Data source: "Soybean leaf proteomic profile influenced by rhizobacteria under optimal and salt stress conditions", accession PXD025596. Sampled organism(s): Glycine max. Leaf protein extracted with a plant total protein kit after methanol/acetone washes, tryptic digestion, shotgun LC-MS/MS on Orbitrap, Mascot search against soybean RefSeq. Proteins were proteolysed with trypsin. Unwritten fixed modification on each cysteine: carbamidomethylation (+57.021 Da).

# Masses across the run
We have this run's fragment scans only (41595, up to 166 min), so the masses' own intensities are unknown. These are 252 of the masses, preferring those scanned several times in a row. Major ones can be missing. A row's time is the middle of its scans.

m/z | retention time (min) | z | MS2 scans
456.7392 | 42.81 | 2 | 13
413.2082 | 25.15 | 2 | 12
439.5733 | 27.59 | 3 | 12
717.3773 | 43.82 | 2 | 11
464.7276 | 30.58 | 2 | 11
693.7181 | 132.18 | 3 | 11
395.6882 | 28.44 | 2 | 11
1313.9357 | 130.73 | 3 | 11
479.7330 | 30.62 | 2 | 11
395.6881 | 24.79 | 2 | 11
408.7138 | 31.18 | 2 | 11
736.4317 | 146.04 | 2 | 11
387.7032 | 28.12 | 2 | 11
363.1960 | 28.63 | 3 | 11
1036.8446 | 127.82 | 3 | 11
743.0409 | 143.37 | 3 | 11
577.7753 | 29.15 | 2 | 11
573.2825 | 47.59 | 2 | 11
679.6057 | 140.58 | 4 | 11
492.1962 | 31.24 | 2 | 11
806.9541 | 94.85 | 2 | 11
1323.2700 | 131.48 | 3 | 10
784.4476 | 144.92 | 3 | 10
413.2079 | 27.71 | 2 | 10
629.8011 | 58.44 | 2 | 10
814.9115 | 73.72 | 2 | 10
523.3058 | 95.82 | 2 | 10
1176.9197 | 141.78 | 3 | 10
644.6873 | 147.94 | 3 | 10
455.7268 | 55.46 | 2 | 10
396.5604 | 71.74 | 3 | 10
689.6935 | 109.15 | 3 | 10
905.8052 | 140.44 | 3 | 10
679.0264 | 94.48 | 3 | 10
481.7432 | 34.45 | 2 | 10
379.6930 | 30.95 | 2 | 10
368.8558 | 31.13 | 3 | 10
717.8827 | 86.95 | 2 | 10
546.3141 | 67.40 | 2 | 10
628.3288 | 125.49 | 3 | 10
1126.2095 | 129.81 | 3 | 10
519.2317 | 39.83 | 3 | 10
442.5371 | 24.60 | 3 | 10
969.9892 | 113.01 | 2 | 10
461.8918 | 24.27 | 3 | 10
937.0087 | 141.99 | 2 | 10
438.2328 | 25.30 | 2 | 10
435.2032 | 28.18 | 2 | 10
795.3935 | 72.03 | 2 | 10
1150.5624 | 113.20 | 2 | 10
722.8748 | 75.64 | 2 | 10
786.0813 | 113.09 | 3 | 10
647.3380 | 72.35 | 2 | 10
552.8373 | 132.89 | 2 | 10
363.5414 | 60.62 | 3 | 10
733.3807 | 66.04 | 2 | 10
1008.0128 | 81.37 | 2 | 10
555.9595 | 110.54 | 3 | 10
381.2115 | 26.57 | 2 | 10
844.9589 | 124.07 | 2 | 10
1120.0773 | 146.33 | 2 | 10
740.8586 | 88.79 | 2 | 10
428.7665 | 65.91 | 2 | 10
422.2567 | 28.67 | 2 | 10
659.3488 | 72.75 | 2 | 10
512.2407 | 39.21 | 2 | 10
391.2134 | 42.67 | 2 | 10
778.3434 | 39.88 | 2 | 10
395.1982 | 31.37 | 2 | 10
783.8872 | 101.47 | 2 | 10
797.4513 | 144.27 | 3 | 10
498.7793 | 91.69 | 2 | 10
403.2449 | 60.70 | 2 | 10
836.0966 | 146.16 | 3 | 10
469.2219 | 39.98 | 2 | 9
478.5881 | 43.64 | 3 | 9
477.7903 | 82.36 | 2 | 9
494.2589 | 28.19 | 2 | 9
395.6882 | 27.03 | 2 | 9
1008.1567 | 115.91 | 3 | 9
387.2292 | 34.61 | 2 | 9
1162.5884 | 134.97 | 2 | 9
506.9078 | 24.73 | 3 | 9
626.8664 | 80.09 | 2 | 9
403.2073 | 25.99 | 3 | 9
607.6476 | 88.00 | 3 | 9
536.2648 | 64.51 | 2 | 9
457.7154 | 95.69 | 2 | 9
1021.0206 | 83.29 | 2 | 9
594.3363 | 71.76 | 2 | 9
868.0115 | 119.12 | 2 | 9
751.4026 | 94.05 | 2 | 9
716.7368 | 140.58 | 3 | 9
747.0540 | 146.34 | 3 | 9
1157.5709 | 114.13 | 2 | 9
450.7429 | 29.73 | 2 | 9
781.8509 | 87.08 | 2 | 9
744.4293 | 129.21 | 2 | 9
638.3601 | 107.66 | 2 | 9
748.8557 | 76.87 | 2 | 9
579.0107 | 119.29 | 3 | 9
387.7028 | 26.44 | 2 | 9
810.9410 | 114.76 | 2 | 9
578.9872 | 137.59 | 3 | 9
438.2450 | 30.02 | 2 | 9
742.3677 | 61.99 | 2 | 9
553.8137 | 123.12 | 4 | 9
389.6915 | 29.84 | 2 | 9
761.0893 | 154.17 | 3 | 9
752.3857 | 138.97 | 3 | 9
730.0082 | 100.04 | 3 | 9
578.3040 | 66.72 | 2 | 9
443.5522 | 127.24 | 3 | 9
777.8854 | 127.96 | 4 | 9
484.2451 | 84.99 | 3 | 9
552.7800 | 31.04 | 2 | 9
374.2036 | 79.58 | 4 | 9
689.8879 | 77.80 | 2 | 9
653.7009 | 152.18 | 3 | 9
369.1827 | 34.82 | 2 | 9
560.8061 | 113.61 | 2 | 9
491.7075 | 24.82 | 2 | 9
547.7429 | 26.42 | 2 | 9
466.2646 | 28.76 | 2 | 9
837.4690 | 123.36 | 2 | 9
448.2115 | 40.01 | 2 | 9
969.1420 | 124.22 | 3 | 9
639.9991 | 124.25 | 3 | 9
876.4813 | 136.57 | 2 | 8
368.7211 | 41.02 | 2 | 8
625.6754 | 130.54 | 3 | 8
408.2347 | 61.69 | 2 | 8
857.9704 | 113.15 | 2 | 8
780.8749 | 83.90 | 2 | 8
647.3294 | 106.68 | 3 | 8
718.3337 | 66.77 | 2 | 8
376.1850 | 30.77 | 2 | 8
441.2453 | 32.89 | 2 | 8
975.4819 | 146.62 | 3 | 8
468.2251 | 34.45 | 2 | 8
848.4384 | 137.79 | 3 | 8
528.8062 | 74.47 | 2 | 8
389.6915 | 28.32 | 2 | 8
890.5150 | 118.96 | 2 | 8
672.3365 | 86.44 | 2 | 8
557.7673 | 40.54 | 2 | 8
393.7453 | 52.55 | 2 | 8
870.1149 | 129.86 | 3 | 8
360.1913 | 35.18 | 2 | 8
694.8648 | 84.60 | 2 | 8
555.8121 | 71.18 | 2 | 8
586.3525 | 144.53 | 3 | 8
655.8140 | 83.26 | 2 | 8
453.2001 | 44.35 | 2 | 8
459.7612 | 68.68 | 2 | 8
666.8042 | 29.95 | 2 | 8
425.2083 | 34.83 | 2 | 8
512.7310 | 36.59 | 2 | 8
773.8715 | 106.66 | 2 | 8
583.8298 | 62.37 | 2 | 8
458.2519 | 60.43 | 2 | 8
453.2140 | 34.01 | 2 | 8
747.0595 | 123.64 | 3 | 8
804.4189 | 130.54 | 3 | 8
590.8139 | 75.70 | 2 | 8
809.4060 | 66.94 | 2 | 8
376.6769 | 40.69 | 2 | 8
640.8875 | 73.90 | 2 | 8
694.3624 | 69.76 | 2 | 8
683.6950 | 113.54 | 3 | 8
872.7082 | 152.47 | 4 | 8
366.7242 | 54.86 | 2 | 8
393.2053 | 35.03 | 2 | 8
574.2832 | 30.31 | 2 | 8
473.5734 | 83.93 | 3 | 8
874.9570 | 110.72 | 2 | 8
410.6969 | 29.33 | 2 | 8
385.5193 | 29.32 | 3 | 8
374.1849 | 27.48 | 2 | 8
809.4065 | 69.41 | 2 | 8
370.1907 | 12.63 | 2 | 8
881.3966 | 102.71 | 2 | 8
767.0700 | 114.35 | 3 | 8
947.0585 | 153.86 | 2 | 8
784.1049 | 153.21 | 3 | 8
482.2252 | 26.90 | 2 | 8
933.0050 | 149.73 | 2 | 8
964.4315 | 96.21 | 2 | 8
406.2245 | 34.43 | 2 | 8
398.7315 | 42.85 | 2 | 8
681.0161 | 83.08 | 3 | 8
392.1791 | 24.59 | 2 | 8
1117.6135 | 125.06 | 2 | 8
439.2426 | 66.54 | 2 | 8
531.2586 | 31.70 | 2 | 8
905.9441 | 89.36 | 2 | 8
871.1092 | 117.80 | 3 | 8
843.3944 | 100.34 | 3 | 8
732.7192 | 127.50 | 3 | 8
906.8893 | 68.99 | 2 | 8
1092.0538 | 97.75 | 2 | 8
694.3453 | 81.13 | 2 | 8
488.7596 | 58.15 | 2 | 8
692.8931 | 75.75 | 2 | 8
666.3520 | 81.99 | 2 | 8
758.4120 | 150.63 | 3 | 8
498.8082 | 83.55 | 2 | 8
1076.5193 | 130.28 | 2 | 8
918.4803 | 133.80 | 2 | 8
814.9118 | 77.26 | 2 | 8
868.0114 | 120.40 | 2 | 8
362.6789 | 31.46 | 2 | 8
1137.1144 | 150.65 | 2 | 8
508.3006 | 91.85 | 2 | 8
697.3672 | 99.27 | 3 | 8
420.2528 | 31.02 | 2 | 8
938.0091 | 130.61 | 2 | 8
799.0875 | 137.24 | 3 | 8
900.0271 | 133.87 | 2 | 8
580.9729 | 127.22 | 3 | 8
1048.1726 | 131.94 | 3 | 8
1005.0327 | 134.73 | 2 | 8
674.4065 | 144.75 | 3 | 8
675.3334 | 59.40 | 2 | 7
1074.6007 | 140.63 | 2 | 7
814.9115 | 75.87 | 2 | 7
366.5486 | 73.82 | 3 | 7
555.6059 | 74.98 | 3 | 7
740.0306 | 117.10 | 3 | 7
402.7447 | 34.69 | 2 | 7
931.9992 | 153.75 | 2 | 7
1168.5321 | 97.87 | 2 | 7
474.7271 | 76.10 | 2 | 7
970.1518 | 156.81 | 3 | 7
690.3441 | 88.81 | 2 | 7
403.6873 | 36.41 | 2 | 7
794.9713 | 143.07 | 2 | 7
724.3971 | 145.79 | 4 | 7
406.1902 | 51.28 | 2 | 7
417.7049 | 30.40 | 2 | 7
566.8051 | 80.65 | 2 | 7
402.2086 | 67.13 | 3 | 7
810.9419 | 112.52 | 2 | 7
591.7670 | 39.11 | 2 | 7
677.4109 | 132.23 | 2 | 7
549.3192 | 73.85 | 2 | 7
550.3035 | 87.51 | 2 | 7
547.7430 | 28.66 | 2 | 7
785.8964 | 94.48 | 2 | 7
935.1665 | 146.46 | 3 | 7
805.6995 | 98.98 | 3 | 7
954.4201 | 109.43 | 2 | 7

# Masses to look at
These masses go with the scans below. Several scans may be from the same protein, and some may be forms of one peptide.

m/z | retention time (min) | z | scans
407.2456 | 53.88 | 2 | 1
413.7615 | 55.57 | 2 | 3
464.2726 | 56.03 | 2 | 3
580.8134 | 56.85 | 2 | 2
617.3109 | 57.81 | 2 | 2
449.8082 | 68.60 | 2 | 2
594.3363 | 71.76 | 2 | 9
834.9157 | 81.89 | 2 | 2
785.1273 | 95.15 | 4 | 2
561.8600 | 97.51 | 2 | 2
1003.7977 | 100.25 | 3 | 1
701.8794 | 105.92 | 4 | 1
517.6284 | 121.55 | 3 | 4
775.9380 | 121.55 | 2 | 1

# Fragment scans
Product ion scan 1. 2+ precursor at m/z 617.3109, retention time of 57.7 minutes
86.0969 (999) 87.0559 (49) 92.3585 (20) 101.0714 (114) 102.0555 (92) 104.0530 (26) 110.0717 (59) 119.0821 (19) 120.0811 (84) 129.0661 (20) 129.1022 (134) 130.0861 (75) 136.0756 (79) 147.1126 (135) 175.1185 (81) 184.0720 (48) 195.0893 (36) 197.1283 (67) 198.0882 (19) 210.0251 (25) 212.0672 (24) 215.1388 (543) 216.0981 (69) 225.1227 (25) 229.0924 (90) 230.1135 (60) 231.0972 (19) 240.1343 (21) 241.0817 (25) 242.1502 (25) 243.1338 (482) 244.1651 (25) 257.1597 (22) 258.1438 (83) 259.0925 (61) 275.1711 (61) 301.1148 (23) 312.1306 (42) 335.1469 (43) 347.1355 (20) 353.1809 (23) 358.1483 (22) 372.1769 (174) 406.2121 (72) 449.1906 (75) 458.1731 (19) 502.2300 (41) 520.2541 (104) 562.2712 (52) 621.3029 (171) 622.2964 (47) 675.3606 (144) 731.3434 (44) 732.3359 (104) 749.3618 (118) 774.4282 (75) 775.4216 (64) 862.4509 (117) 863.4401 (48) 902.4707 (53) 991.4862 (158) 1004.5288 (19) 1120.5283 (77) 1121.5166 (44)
Peak assignments:
y1	147.1126
y2	275.1711
y3	406.2121
y4	520.2541
y5	621.3029
y6	749.3618
y7	862.4509
y8	991.4862
y9	1120.5283
b2	243.1338
b3	372.1769
y1-H2O	129.1022
y1-NH3	130.0861
y2-H2O	257.1597
y2-NH3	258.1438
y6-H2O	731.3434
y6-NH3	732.3359
b2-H2O	225.1227
a2	215.1388
int(TN-H2O)	198.0882
int(TN)	216.0981
int(QT)	230.1135
int(EE-CO)	231.0972
int(EE-H2O)	241.0817
int(LQ)	242.1502
int(EE)	259.0925
int(TNM)	347.1355
imm. L/I	86.0969
imm. N	87.0559
imm. Q	101.0714
imm. E	102.0555
imm. M	104.0530
Best candidate: IEELQTNMQK (prob. 0.99)
From: Small ribosomal subunit protein uS3c (rps3, Q2PMP7)

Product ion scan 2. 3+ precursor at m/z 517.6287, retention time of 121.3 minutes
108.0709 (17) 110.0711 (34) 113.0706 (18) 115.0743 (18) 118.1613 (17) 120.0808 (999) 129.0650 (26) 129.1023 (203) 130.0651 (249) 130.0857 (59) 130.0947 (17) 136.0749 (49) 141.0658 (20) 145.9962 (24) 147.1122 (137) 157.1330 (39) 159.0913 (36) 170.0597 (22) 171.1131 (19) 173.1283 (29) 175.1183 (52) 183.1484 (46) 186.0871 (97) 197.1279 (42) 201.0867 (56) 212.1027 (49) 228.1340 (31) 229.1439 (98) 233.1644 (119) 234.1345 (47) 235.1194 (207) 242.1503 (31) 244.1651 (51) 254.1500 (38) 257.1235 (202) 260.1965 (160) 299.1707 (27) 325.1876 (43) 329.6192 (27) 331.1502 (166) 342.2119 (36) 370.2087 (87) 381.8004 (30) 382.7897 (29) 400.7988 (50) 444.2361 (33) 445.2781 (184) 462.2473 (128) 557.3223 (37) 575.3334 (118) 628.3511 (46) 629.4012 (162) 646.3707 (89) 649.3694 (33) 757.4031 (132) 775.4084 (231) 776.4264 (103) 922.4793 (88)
Peak assignments:
y1	147.1122
y2	260.1965
y4	445.2781
y6	629.4012
b2	235.1194
b4	462.2473
b5	575.3334
b6	646.3707
b7	775.4084
b8	922.4793
y1-H2O	129.1023
y1-NH3	130.0857
b3-H2O	331.1502
b4-H2O	444.2361
b5-H2O	557.3223
b6-H2O	628.3511
b7-H2O	757.4031
int(AG)	129.0650
int(GQ)	186.0871
int(AE)	201.0867
int(PN)	212.1027
int(NI)	228.1340
int(QL)	242.1503
int(AGQ)	257.1235
int(GQL)	299.1707
int(PNI)	325.1876
int(IAGQ)	370.2087
imm. H	110.0711
imm. F	120.0808
Best candidate: HPNIIAEFIAGQLK (prob. 0.99)
From: Small ribosomal subunit protein uS3c (rps3, Q2PMP7)

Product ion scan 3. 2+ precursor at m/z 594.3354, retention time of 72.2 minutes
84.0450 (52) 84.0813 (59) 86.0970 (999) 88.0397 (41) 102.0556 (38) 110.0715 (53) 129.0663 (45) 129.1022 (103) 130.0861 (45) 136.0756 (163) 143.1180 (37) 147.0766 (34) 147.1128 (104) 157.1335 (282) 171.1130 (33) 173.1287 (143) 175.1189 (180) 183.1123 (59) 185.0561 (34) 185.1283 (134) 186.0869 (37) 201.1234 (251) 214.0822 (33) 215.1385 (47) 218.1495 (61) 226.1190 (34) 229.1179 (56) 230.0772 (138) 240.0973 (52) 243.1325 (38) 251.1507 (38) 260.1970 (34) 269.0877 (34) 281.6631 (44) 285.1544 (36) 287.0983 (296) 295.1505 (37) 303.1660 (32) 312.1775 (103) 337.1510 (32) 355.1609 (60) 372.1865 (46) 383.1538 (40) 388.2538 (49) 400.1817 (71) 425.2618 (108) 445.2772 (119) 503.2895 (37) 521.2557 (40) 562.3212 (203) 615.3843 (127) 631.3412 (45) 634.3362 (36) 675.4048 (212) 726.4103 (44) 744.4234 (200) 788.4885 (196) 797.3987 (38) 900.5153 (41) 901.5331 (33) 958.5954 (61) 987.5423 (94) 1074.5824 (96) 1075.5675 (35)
Peak assignments:
y1	147.1128
y2	260.1970
y3	388.2538
y4	445.2772
y6	615.3843
y7	744.4234
y9	900.5153
y10	987.5423
y11	1074.5824
b2	201.1234
y1-H2O	129.1022
y1-NH3	130.0861
y7-H2O	726.4103
b2-H2O	183.1123
a2	173.1287
imm. E-H2O	84.0450
imm. K-NH3	84.0813
imm. L/I	86.0970
imm. E	102.0556
Best candidate: ISSGVEGIGQIK (prob. 0.99)
From: Small ribosomal subunit protein uS3c (rps3, Q2PMP7)
Probably co-isolated: DNGLLLHIHR, 2+, precursor 594.34. Ions: y1 175.1189, b2 230.0772, b3 287.0983, y2 312.1775, b4 400.1817, y3 425.2618, y4 562.3212, y5 675.4048, y6 788.4885, y8 958.5954

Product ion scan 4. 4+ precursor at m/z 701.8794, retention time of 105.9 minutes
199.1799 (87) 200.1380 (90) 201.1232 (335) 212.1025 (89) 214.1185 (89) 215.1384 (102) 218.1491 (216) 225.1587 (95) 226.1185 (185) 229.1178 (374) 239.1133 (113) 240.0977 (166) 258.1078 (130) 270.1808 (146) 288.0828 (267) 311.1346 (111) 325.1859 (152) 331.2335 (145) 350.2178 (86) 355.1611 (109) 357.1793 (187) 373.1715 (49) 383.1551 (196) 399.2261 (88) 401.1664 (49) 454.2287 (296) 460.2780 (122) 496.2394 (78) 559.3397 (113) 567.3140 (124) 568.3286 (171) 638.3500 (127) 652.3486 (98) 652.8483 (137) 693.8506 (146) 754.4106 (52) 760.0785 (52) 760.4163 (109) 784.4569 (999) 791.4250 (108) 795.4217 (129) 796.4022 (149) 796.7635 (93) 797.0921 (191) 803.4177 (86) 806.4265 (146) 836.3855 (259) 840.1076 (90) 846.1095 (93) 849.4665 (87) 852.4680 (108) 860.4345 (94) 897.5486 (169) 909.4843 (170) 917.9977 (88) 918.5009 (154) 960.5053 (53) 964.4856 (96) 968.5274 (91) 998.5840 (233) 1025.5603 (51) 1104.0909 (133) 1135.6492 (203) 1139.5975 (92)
Peak assignments:
y2	218.1491
y3	331.2335
y4	460.2780
y5	559.3397
y7	784.4569
y8	897.5486
y9	998.5840
y10	1135.6492
y10++	568.3286
y15++	849.4665
y16++	917.9977
y17++	968.5274
y20++	1104.0909
y21++	1139.5975
y21+++	760.0785
b3	270.1808
b4	399.2261
y2-H2O	200.1380
y2-NH3	201.1232
y16-NH3++	909.4843
int(PQV)	325.1859
int(VEQ)	357.1793
int(PQVE)	454.2287
int(PQVEL)	567.3140
int(PQVELA)	638.3500
y21+++ isotope	760.4163
y16++ isotope	918.5009
Best candidate: AVVEQAGTLTHTSNIFHTIPQVELAK (prob. 0.99)
From: acetylornithine transaminase (LOC100797501, K7L145)

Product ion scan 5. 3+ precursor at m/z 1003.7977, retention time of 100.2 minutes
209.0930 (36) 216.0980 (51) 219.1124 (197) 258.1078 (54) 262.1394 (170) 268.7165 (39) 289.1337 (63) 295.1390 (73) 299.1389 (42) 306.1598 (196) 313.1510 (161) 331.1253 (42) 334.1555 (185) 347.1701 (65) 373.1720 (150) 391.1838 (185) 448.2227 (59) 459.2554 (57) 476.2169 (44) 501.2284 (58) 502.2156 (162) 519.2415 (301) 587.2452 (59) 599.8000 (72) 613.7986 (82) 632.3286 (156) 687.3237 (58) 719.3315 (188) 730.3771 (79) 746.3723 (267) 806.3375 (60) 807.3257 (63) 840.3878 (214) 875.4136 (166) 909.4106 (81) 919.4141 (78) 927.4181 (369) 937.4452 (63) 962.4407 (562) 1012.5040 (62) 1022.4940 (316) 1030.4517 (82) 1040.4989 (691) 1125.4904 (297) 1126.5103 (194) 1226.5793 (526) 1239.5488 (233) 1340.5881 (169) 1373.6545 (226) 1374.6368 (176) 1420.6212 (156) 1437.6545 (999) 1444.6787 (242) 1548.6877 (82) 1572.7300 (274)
Peak assignments:
y2	262.1394
y3	391.1838
y4	519.2415
y5	632.3286
y6	746.3723
y7	875.4136
y8	962.4407
y9	1125.4904
y10	1239.5488
y11	1340.5881
y12	1437.6545
y12++	719.3315
b8	840.3878
b9	927.4181
b10	1040.4989
b11	1226.5793
b11++	613.7986
b12	1373.6545
b12++	687.3237
b13	1444.6787
b14	1572.7300
b24++	1374.6368
y3-H2O	373.1720
y4-H2O	501.2284
y4-NH3	502.2156
y12-NH3	1420.6212
y13-NH3	1548.6877
b9-H2O	909.4106
b10-H2O	1022.4940
a10	1012.5040
int(QS)	216.0980
int(FA)	219.1124
int(QE)	258.1078
int(PTN-H2O)	295.1390
int(WF-CO)	306.1598
int(PTN)	313.1510
int(SEN)	331.1253
int(WF)	334.1555
int(FAQ)	347.1701
int(PTNY)	476.2169
Best candidate: LGTTQSHDSIWFAQPTNYSENIQEDK (prob. 0.99)
From: Small ribosomal subunit protein uS3c (rps3, Q2PMP7)

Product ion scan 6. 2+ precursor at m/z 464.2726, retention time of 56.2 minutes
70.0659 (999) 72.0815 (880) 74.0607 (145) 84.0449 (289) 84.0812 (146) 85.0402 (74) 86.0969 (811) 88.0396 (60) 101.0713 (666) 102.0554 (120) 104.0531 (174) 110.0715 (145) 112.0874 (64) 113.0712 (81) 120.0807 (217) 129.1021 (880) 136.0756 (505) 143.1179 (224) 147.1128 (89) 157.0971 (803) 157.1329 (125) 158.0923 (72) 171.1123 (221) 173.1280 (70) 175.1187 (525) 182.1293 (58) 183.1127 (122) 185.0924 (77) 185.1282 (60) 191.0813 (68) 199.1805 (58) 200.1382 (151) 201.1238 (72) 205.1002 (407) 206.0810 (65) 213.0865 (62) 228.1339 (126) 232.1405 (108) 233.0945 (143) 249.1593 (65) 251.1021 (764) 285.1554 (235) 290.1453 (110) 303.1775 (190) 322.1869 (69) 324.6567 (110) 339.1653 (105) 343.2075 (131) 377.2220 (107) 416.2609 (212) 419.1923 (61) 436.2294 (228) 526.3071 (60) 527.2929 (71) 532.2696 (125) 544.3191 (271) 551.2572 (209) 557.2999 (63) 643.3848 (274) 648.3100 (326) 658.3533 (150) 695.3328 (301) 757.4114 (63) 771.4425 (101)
Peak assignments:
y1	175.1187
y2	232.1405
y3	303.1775
y4	416.2609
y5	544.3191
y6	643.3848
y7	771.4425
b2	157.0971
b3	285.1554
y1-NH3	158.0923
y5-NH3	527.2929
a2	129.1021
imm. V	72.0815
imm. Q-NH3	84.0449
imm. L/I	86.0969
imm. Q	101.0713
imm. R-NH3	112.0874
Best candidate: GVQVQIAGR (prob. 0.99)
From: Small ribosomal subunit protein uS3c (rps3, Q2PMP7)

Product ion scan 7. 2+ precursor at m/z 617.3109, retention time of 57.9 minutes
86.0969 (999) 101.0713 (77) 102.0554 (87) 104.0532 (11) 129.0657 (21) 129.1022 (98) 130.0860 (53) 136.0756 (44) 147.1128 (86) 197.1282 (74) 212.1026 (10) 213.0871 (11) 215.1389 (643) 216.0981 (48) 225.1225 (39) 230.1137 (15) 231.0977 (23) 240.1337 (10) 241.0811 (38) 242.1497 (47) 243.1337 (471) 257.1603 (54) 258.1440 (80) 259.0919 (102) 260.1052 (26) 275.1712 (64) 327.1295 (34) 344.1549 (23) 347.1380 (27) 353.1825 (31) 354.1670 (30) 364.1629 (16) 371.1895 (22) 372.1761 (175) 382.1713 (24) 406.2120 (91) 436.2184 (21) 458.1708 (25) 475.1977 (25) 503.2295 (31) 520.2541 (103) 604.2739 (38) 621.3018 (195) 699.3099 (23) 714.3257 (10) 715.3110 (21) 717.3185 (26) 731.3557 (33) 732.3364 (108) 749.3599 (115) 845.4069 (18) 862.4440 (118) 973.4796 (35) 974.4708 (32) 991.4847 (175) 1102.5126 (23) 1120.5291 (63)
The same precursor as scan 1 and at about the same time. Recurring here: scan 1's y2, y3, y4, y5, y6, y7, y8 and y9.
Peak assignments:
y1	147.1128
y2	275.1712
y3	406.2120
y4	520.2541
y5	621.3018
y6	749.3599
y7	862.4440
y8	991.4847
y9	1120.5291
b2	243.1337
b3	372.1761
y1-H2O	129.1022
y1-NH3	130.0860
y2-H2O	257.1603
y2-NH3	258.1440
y4-NH3	503.2295
y5-NH3	604.2739
y6-H2O	731.3557
y6-NH3	732.3364
y8-H2O	973.4796
y9-H2O	1102.5126
b2-H2O	225.1225
b3-H2O	354.1670
a2	215.1389
int(QT-H2O)	212.1026
int(TN)	216.0981
int(QT)	230.1137
int(EE-CO)	231.0977
int(EE-H2O)	241.0811
int(LQ)	242.1497
int(EE)	259.0919
int(MQ)	260.1052
int(QTN)	344.1549
int(TNM)	347.1380
int(ELQ-H2O)	353.1825
int(ELQ)	371.1895
int(QTNM)	475.1977
imm. L/I	86.0969
imm. Q	101.0713
imm. E	102.0554
imm. M	104.0532
Best candidate: IEELQTNMQK (prob. 0.99)
From: Small ribosomal subunit protein uS3c (rps3, Q2PMP7)

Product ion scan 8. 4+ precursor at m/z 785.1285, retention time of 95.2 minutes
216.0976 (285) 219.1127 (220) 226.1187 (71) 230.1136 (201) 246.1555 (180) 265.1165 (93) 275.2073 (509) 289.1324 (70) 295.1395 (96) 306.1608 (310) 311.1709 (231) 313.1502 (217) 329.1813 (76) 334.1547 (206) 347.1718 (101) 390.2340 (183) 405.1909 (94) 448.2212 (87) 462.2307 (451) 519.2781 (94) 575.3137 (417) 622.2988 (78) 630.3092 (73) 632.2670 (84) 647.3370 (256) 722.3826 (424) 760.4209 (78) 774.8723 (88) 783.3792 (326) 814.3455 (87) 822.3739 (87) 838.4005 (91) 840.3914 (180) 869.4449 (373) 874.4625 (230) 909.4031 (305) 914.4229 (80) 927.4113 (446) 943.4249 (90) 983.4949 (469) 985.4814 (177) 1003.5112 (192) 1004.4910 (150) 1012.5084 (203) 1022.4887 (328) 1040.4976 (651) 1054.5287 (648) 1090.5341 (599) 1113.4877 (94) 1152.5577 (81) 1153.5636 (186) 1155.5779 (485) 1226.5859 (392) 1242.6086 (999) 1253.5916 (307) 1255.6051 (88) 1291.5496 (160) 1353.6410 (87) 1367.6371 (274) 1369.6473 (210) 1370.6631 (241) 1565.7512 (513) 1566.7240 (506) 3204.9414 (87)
Compared with scan 5, this peptide measures about 128.11 Da heavier. Recurring here: scan 5's b8, b9, b10 and b11. Moved by the same mass: scan 5's y7 to 1003.5112 (y8 here), y8 to 1090.5341 (y9 here), y9 to 1253.5916 (y10 here), y10 to 1367.6371 (y11 here), y12 to 1565.7512 (y13 here).
Peak assignments:
y2	275.2073
y3	390.2340
y4	519.2781
y5	647.3370
y6	760.4209
y7	874.4625
y8	1003.5112
y9	1090.5341
y10	1253.5916
y11	1367.6371
y13	1565.7512
y13++	783.3792
b8	840.3914
b9	927.4113
b10	1040.4976
b11	1226.5859
y5-NH3	630.3092
y8-H2O	985.4814
y13-NH3++	774.8723
y14-H2O++	838.4005
b8-H2O	822.3739
b9-H2O	909.4031
b10-H2O	1022.4887
a10	1012.5084
int(QS)	216.0976
int(FA)	219.1127
int(QP)	226.1187
int(TQ)	230.1136
int(PTN-H2O)	295.1395
int(WF-CO)	306.1608
int(PTN)	313.1502
int(WF)	334.1547
int(FAQ)	347.1718
int(WFA)	405.1909
Best candidate: LGTTQSHDSIWFAQPTNYSENIQEDKK (prob. 0.99)
From: Small ribosomal subunit protein uS3c (rps3, Q2PMP7)
Probably co-isolated: VTQSTANFFISEAR, 2+, precursor 785.90. Ions: y2 246.1555, b3 329.1813, y4 462.2307, y5 575.3137, y6 722.3826, y8 983.4949, y9 1054.5287, y10 1155.5779, y11 1242.6086, y12 1370.6631

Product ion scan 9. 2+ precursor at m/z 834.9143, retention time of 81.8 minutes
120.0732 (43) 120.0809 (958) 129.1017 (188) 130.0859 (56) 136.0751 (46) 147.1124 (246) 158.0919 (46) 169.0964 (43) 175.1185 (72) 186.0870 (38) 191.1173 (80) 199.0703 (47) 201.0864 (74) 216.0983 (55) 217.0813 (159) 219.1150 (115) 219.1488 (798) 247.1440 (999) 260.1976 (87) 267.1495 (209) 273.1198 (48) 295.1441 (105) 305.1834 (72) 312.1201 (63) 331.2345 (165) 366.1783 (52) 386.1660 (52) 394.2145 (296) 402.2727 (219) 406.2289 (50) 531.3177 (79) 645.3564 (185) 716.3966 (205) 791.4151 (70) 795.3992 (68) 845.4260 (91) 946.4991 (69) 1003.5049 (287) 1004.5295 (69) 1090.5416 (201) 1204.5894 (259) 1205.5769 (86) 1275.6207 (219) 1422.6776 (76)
Peak assignments:
y1	147.1124
y2	260.1976
y3	331.2345
y4	402.2727
y5	531.3177
y6	645.3564
y7	716.3966
y8	845.4260
y9	946.4991
y10	1003.5049
y11	1090.5416
y12	1204.5894
y13	1275.6207
y14	1422.6776
b2	247.1440
b3	394.2145
y1-H2O	129.1017
y1-NH3	130.0859
a2	219.1488
int(AN-CO)	158.0919
int(AN)	186.0870
int(FA-CO)	191.1173
int(EA)	201.0864
int(FA)	219.1150
int(FF-CO)	267.1495
int(ANS)	273.1198
int(FF)	295.1441
int(ANEA)	386.1660
imm. F	120.0809
Best candidate: VFFANSGTEANEAAIK (prob. 0.99)
From: acetylornithine transaminase (LOC100797501, K7L145)

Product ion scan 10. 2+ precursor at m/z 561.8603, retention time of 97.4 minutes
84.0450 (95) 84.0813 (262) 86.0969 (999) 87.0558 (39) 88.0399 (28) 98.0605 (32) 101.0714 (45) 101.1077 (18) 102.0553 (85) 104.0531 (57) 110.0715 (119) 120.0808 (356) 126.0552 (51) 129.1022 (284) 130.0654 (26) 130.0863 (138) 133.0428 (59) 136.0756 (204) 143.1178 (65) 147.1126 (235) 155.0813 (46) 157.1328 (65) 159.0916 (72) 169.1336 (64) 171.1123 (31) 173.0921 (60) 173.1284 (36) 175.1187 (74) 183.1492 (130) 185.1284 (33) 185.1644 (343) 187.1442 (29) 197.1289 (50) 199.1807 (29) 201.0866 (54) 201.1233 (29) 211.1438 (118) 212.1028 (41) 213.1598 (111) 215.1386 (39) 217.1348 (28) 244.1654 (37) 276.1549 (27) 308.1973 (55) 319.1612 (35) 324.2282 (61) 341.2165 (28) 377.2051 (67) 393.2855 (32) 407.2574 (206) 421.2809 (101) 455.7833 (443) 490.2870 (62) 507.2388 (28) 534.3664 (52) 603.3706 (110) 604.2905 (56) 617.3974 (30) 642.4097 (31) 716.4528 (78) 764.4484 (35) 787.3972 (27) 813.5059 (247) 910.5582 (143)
Peak assignments:
y1	147.1126
y2	276.1549
y3	377.2051
y4	490.2870
y5	603.3706
y6	716.4528
y7	813.5059
y8	910.5582
y8++	455.7833
b2	213.1598
y1-H2O	129.1022
y1-NH3	130.0863
a2	185.1644
int(VP-CO)	169.1336
int(PL-CO)	183.1492
int(IT-CO)	187.1442
int(VP)	197.1289
int(PL)	211.1438
int(IT)	215.1386
int(PPL)	308.1973
int(PLI)	324.2282
int(PPLI)	421.2809
int(PPLII)	534.3664
imm. E-H2O	84.0450
imm. K-NH3	84.0813
imm. L/I	86.0969
imm. K	101.1077
imm. E	102.0553
Best candidate: LVPPLIITEK (prob. 0.99)
From: acetylornithine transaminase (LOC100797501, K7L145)

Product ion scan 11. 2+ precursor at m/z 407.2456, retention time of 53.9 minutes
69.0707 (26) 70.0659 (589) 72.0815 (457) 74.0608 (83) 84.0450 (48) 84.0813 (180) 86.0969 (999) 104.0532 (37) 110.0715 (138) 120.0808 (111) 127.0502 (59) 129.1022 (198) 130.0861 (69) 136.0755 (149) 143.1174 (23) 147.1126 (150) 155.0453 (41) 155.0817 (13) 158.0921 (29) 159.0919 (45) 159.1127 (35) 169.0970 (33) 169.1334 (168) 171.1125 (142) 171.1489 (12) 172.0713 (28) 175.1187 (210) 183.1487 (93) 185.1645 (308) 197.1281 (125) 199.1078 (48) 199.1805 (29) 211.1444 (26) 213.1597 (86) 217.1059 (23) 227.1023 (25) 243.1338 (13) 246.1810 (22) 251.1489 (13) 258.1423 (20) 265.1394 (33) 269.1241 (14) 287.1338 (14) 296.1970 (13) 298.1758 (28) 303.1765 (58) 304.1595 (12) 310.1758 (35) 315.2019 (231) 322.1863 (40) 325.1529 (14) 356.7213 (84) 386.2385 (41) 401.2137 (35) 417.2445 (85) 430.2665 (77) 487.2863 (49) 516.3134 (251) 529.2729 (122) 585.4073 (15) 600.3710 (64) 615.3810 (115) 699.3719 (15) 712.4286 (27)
Peak assignments:
y1	175.1187
y2	304.1595
y3	417.2445
y4	516.3134
y5	615.3810
y6	712.4286
y6++	356.7213
b2	199.1078
b3	298.1758
y1-NH3	158.0921
y2-NH3	287.1338
a1	74.0608
a2	171.1125
int(PV-CO)	169.1334
int(PV)	197.1281
int(LE)	243.1338
int(PVV)	296.1970
imm. P	70.0659
imm. V	72.0815
imm. E-H2O	84.0450
imm. L/I	86.0969
Best candidate: TPVVLER (prob. 0.99)
From: acetylornithine transaminase (LOC100797501, K7L145)
Probably co-isolated: VIITAPAK, 2+, precursor 406.77. Ions: y1 147.1126, b2 213.1597, y3 315.2019, y4 386.2385, y5 487.2863, y6 600.3710

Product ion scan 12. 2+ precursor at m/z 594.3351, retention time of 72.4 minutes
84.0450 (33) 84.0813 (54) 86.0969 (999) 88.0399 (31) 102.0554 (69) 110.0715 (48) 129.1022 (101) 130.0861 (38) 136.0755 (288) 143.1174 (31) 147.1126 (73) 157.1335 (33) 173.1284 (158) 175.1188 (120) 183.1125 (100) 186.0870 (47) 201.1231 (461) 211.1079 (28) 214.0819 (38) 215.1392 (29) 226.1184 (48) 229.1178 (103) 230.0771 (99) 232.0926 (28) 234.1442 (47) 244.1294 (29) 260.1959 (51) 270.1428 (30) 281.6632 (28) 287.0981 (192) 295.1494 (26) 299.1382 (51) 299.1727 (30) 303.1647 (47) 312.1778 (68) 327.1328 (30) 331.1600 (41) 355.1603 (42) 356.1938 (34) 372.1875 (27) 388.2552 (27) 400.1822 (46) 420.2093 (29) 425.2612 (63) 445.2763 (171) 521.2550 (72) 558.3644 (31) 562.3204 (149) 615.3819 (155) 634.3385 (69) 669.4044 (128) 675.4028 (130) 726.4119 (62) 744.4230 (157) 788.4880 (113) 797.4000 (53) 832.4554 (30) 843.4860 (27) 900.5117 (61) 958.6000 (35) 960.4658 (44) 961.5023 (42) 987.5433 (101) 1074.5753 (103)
The same precursor as scan 3 and at about the same time. Shared peaks include that scan's y2, y3, y4, y6, y7, y9, y10 and y11.
Peak assignments:
y1	147.1126
y2	260.1959
y3	388.2552
y4	445.2763
y5	558.3644
y6	615.3819
y7	744.4230
y8	843.4860
y9	900.5117
y10	987.5433
y11	1074.5753
b2	201.1231
y1-H2O	129.1022
y1-NH3	130.0861
y7-H2O	726.4119
b2-H2O	183.1125
b3-H2O	270.1428
a2	173.1284
int(GQ)	186.0870
int(VE-H2O)	211.1079
int(SSG-H2O)	214.0819
int(SGV-H2O)	226.1184
int(VE)	229.1178
int(SSG)	232.0926
int(SGV)	244.1294
int(IGQ)	299.1727
int(SSGV)	331.1600
int(GIGQ)	356.1938
imm. E-H2O	84.0450
imm. K-NH3	84.0813
imm. L/I	86.0969
imm. E	102.0554
Best candidate: ISSGVEGIGQIK (prob. 0.99)
From: Small ribosomal subunit protein uS3c (rps3, Q2PMP7)
Probably co-isolated: DNGLLLHIHR, 2+, precursor 594.34. Ions: y1 175.1188, b2 230.0771, b3 287.0981, y2 312.1778, b4 400.1822, y3 425.2612, y4 562.3204, y5 675.4028, y6 788.4880

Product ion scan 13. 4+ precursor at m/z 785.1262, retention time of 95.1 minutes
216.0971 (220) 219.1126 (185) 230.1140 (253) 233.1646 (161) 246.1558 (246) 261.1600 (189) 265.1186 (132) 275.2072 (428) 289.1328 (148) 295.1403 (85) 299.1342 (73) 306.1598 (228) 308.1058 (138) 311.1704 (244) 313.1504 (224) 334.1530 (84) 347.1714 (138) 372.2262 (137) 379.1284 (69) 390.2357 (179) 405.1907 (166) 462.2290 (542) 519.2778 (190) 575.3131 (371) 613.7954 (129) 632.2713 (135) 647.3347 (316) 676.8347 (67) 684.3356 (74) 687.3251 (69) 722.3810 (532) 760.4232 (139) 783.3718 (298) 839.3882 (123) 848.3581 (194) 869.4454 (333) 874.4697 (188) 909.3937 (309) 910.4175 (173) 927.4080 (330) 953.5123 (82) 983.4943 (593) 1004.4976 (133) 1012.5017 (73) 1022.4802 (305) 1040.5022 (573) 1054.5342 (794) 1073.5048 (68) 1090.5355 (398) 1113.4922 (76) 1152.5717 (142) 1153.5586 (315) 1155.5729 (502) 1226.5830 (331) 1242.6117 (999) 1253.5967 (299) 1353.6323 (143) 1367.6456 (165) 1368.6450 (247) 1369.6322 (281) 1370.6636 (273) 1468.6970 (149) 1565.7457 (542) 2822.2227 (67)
Same precursor as scan 8 and at about the same time. Recurring here: that scan's y5, y6, y7, y9, y10, y11, y13 and y13++.
Peak assignments:
y2	275.2072
y3	390.2357
y4	519.2778
y5	647.3347
y6	760.4232
y7	874.4697
y9	1090.5355
y10	1253.5967
y11	1367.6456
y11++	684.3356
y12	1468.6970
y13	1565.7457
y13++	783.3718
b9	927.4080
b10	1040.5022
b11	1226.5830
b11++	613.7954
b12++	687.3251
y3-H2O	372.2262
y9-NH3	1073.5048
b9-H2O	909.3937
b10-H2O	1022.4802
a10	1012.5017
int(PTN-H2O)	295.1403
int(PTN)	313.1504
int(FAQ)	347.1714
int(WFA)	405.1907
y11 isotope	1368.6450
Best candidate: LGTTQSHDSIWFAQPTNYSENIQEDKK (prob. 0.99)
From: Small ribosomal subunit protein uS3c (rps3, Q2PMP7)
Probably co-isolated: VTQSTANFFISEAR, 2+, precursor 785.90. Ions: y2 246.1558, y4 462.2290, y5 575.3131, y6 722.3810, y8 983.4943, y9 1054.5342, y10 1155.5729, y11 1242.6117, y12 1370.6636

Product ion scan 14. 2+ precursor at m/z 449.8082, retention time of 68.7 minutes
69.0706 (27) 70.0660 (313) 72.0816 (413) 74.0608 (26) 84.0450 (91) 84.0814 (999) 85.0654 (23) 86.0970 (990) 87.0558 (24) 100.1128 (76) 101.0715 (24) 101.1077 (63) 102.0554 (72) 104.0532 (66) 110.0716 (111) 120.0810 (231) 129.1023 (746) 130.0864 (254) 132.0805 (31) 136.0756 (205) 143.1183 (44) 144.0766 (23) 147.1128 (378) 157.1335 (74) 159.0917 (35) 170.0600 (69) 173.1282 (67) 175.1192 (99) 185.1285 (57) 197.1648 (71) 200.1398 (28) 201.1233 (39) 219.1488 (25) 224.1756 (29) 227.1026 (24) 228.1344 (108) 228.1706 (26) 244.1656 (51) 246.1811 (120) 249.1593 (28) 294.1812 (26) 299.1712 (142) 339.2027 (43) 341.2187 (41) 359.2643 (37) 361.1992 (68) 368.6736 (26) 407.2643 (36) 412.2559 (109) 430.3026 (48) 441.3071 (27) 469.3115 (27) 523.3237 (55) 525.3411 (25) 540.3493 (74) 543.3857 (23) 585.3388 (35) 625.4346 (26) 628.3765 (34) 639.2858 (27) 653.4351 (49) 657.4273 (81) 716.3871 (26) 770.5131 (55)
Peak assignments:
y1	147.1128
y2	246.1811
y3	359.2643
y4	430.3026
y5	543.3857
y6	657.4273
y7	770.5131
b4	469.3115
b5	540.3493
b6	653.4351
y1-H2O	129.1023
y1-NH3	130.0864
y2-H2O	228.1706
b2-H2O	224.1756
b3-NH3	339.2027
b5-NH3	523.3237
a1	101.1077
a6	625.4346
int(NIA)	299.1712
int(LNI)	341.2187
int(LNIA)	412.2559
imm. V	72.0816
imm. K-NH3	84.0814
imm. L/I	86.0970
imm. N	87.0558
Best candidate: KLNIAIVK (prob. 0.99)
From: Small ribosomal subunit protein uS3c (rps3, Q2PMP7)

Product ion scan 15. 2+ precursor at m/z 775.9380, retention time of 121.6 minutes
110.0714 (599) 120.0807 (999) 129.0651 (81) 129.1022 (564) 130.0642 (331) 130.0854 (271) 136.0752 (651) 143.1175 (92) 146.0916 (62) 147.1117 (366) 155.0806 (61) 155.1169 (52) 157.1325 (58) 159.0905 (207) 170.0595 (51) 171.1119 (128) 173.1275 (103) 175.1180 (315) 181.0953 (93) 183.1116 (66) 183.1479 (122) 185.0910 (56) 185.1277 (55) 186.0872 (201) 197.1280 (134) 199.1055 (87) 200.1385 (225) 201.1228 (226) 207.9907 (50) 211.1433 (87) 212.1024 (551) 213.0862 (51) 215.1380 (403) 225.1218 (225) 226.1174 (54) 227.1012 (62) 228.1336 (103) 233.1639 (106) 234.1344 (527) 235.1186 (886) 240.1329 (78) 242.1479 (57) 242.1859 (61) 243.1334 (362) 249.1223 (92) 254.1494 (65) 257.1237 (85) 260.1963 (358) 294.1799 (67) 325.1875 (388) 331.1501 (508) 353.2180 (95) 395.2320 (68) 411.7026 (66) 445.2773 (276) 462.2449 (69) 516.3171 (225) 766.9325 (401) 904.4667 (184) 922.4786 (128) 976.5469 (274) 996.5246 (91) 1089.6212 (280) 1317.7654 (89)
Same neutral mass as scan 2, in a different charge state and at about the same time. The peaks in common include scan 2's b2, b4, b8, y1, y2 and y4.
Peak assignments:
y1	147.1117
y2	260.1963
y4	445.2773
y5	516.3171
y9	976.5469
y10	1089.6212
b2	235.1186
b4	462.2449
b8	922.4786
y1-H2O	129.1022
y1-NH3	130.0854
y2-H2O	242.1859
b3-H2O	331.1501
b8-H2O	904.4667
prec-H2O++	766.9325
int(AG)	129.0651
int(IA-CO)	157.1325
int(IA)	185.1277
int(GQ)	186.0872
int(NI-CO)	200.1385
int(PN)	212.1024
int(NI)	228.1336
int(QL)	242.1479
int(AGQ)	257.1237
int(PNI)	325.1875
imm. H	110.0714
imm. F	120.0807
Best candidate: HPNIIAEFIAGQLK (prob. 0.99)
From: Small ribosomal subunit protein uS3c (rps3, Q2PMP7)

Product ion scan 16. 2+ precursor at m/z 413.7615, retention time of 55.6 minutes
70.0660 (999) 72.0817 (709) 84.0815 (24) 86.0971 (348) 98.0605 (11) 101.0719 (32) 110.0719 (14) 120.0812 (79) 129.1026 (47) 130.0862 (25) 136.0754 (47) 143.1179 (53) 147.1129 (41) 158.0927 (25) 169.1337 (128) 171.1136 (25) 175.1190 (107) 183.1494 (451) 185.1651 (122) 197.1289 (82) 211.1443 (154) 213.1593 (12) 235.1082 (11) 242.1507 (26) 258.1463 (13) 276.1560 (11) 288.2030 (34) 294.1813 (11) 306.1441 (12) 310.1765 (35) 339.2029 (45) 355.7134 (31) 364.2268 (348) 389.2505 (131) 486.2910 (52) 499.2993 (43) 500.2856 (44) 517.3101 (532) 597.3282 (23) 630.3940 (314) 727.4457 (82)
Peak assignments:
y1	175.1190
y2	288.2030
y3	389.2505
y4	517.3101
y5	630.3940
y6	727.4457
y6++	364.2268
b2	197.1289
y1-NH3	158.0927
y4-H2O	499.2993
y4-NH3	500.2856
y6-NH3++	355.7134
a2	169.1337
int(PL-CO)	183.1494
int(PL)	211.1443
int(LQ)	242.1507
int(PLQ)	339.2029
imm. P	70.0660
imm. V	72.0817
imm. L/I	86.0971
imm. Q	101.0719
Best candidate: VPLQTIR (prob. 0.99)
From: Small ribosomal subunit protein uS3c (rps3, Q2PMP7)

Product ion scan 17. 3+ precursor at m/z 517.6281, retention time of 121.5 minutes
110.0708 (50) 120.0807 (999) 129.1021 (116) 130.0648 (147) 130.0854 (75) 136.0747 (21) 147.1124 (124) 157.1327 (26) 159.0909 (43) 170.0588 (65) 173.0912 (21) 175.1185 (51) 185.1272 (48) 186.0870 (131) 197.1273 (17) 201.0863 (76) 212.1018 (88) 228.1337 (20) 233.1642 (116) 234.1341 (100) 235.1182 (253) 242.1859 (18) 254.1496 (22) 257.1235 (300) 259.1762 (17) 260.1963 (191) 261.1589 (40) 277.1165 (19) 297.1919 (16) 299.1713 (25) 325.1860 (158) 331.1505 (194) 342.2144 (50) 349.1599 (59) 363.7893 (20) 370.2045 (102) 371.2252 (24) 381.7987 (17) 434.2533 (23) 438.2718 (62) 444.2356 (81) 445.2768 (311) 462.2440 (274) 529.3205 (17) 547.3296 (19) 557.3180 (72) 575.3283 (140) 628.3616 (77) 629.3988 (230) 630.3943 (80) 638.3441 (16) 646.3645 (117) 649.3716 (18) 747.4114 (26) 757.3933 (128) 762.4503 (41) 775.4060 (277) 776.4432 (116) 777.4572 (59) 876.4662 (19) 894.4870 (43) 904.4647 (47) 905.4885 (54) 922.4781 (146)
The same neutral mass as scan 15, in a different charge state and at about the same time. Shared peaks include scan 15's b2, b4, b8, y1, y2 and y4.
Peak assignments:
y1	147.1124
y2	260.1963
y4	445.2768
y6	629.3988
b2	235.1182
b3	349.1599
b4	462.2440
b5	575.3283
b6	646.3645
b7	775.4060
b8	922.4781
y1-H2O	129.1021
y1-NH3	130.0854
y2-H2O	242.1859
y3-NH3	371.2252
b3-H2O	331.1505
b4-H2O	444.2356
b5-H2O	557.3180
b7-H2O	757.3933
b8-H2O	904.4647
a5	547.3296
a7	747.4114
int(IA-CO)	157.1327
int(AE-CO)	173.0912
int(IA)	185.1272
int(GQ)	186.0870
int(AE)	201.0863
int(PN)	212.1018
int(NI)	228.1337
int(FI-CO)	233.1642
int(AGQ)	257.1235
int(FI)	261.1589
int(EF)	277.1165
int(GQL)	299.1713
int(PNI)	325.1860
int(IAGQ)	370.2045
int(PNII)	438.2718
int(PNIIAE)	638.3441
imm. H	110.0708
imm. F	120.0807
Best candidate: HPNIIAEFIAGQLK (prob. 0.99)
From: Small ribosomal subunit protein uS3c (rps3, Q2PMP7)

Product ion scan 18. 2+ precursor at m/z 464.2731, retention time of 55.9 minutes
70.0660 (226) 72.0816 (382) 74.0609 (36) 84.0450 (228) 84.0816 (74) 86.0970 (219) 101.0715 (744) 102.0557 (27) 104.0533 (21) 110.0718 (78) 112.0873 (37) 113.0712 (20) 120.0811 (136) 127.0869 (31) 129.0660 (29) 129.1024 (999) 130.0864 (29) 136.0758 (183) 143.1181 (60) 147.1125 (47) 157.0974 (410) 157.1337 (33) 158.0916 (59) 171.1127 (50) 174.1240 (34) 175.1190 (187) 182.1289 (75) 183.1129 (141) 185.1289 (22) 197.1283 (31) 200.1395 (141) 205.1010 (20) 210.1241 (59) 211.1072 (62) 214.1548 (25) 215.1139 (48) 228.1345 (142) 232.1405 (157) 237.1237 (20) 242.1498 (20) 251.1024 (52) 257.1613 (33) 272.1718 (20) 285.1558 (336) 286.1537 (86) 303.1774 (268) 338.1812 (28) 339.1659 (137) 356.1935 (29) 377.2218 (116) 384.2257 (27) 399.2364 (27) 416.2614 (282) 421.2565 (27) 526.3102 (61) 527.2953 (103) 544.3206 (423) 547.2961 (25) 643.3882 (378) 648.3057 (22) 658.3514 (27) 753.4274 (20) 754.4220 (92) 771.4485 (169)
The same precursor as scan 6 and at about the same time. Recurring here: scan 6's b3, y1, y2, y3, y4, y5, y6 and y7.
Peak assignments:
y1	175.1190
y2	232.1405
y3	303.1774
y4	416.2614
y5	544.3206
y6	643.3882
y7	771.4485
b2	157.0974
b3	285.1558
b4	384.2257
b8	753.4274
y1-NH3	158.0916
y2-NH3	215.1139
y3-NH3	286.1537
y4-NH3	399.2364
y5-NH3	527.2953
y7-NH3	754.4220
a2	129.1024
a3	257.1613
int(AG)	129.0660
int(IA-CO)	157.1337
int(IA)	185.1289
int(VQ-CO)	200.1395
int(QI-CO)	214.1548
int(VQ)	228.1345
int(QI)	242.1498
int(QVQ)	356.1935
imm. V	72.0816
imm. Q-NH3	84.0450
imm. L/I	86.0970
imm. Q	101.0715
imm. R-NH3	112.0873
Best candidate: GVQVQIAGR (prob. 0.99)
From: Small ribosomal subunit protein uS3c (rps3, Q2PMP7)

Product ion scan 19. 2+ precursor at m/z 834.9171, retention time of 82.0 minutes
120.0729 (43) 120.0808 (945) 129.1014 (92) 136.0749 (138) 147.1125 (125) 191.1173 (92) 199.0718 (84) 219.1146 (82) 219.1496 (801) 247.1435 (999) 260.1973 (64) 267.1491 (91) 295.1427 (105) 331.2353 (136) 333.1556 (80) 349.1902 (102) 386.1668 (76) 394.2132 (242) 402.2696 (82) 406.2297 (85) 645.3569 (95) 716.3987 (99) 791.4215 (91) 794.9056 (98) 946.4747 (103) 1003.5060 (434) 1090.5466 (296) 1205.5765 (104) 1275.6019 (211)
The same precursor as scan 9 and at about the same time. Shared peaks include scan 9's y2, y3, y4, y6, y7, y10, y11 and y13.
Peak assignments:
y1	147.1125
y2	260.1973
y3	331.2353
y4	402.2696
y6	645.3569
y7	716.3987
y9	946.4747
y10	1003.5060
y11	1090.5466
y13	1275.6019
b2	247.1435
b3	394.2132
y1-H2O	129.1014
a2	219.1496
int(FA-CO)	191.1173
int(FA)	219.1146
int(FF-CO)	267.1491
int(FF)	295.1427
int(FAN)	333.1556
int(ANEA)	386.1668
imm. F	120.0808
Best candidate: VFFANSGTEANEAAIK (prob. 0.99)
From: acetylornithine transaminase (LOC100797501, K7L145)

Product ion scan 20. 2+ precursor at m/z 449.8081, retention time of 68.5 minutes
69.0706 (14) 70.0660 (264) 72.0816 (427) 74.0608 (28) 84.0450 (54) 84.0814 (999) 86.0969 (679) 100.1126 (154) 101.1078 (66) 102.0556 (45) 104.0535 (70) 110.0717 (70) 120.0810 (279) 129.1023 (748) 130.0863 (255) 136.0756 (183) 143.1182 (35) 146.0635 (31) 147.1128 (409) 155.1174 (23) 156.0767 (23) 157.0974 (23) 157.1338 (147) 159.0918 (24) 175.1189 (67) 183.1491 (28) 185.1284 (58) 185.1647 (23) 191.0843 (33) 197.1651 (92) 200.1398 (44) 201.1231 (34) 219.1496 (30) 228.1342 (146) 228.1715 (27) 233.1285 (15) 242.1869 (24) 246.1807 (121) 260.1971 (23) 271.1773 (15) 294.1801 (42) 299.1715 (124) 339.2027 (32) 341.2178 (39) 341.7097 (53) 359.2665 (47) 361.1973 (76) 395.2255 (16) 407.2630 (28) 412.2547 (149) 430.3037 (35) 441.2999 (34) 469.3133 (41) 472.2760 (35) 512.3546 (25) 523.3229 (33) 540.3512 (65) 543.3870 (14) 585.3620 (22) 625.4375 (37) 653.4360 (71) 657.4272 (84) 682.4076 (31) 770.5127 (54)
Same precursor as scan 14 and at about the same time. Shared peaks include that scan's b6, y1, y2, y3, y4, y5, y6 and y7.
Peak assignments:
y1	147.1128
y2	246.1807
y3	359.2665
y4	430.3037
y5	543.3870
y6	657.4272
y7	770.5127
b2	242.1869
b4	469.3133
b5	540.3512
b6	653.4360
y1-H2O	129.1023
y1-NH3	130.0863
y2-H2O	228.1715
b3-NH3	339.2027
b5-NH3	523.3229
a1	101.1078
a5	512.3546
a6	625.4375
prec-NH3++	441.2999
int(NIA)	299.1715
int(LNI)	341.2178
int(LNIA)	412.2547
imm. V	72.0816
imm. K-NH3	84.0814
imm. L/I	86.0969
Best candidate: KLNIAIVK (prob. 0.99)
From: Small ribosomal subunit protein uS3c (rps3, Q2PMP7)

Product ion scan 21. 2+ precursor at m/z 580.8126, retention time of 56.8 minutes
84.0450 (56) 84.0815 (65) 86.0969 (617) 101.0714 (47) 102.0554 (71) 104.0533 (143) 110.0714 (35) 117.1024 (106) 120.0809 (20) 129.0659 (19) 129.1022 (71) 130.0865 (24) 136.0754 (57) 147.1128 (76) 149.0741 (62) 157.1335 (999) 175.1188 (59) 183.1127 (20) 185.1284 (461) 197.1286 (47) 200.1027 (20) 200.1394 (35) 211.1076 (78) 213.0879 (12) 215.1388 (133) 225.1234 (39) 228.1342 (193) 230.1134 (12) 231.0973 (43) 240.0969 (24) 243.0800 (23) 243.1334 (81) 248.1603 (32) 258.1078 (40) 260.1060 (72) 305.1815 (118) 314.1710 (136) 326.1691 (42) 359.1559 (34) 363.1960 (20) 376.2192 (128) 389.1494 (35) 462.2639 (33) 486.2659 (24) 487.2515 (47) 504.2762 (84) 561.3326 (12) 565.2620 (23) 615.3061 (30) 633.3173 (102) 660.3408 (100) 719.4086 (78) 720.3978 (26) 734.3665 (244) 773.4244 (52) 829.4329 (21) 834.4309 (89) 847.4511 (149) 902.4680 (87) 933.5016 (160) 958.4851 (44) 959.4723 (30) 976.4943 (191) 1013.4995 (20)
Peak assignments:
y1	147.1128
y2	248.1603
y3	305.1815
y4	376.2192
y5	504.2762
y6	633.3173
y7	734.3665
y8	847.4511
y9	976.4943
b2	185.1284
b3	314.1710
y1-H2O	129.1022
y1-NH3	130.0865
y5-H2O	486.2659
y5-NH3	487.2515
y6-H2O	615.3061
y8-H2O	829.4329
y9-H2O	958.4851
y9-NH3	959.4723
a2	157.1335
int(AG)	129.0659
int(LT-H2O)	197.1286
int(QA)	200.1027
int(TE-H2O)	213.0879
int(LT)	215.1388
int(IE-H2O)	225.1234
int(AGT)	230.1134
int(TE)	231.0973
int(EQ-H2O)	240.0969
int(IE)	243.1334
int(EQ)	258.1078
int(TEQ)	359.1559
imm. E-H2O	84.0450
imm. K-NH3	84.0815
imm. L/I	86.0969
imm. Q	101.0714
imm. E	102.0554
Best candidate: AIELTEQAGTK (prob. 0.99)
From: Small ribosomal subunit protein uS3c (rps3, Q2PMP7)

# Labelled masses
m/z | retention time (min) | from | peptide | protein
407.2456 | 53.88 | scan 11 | TPVVLER | acetylornithine transaminase (K7L145)
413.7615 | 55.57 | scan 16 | VPLQTIR | rps3
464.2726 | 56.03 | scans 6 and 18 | GVQVQIAGR | rps3
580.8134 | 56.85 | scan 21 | AIELTEQAGTK | rps3
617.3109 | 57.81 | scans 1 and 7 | IEELQTNMQK | rps3
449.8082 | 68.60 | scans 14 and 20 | KLNIAIVK | rps3
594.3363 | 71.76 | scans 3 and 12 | ISSGVEGIGQIK | rps3
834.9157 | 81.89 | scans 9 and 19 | VFFANSGTEANEAAIK | acetylornithine transaminase (K7L145)
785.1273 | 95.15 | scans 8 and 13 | LGTTQSHDSIWFAQPTNYSENIQEDKK | rps3
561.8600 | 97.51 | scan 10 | LVPPLIITEK | acetylornithine transaminase (K7L145)
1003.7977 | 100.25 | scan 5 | LGTTQSHDSIWFAQPTNYSENIQEDK | rps3
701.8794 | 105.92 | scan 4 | AVVEQAGTLTHTSNIFHTIPQVELAK | acetylornithine transaminase (K7L145)
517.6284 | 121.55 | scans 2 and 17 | HPNIIAEFIAGQLK | rps3
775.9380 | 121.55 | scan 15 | HPNIIAEFIAGQLK | rps3

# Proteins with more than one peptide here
- Scans 1, 2, 3, 5, 6, 7, 8, 12, 13, 14, 15, 16, 17, 18, 20 and 21: 9 peptides of Small ribosomal subunit protein uS3c (rps3, Q2PMP7). These scans cover residues 12-38, 53-64, 92-101, 109-116, 123-136, 148-167 and 184-190 of its 216 residues.
- Scans 4, 9, 10, 11 and 19: 4 peptides of acetylornithine transaminase (LOC100797501, K7L145). These scans cover residues 85-91, 127-152, 163-178 and 440-449 of its 467 residues.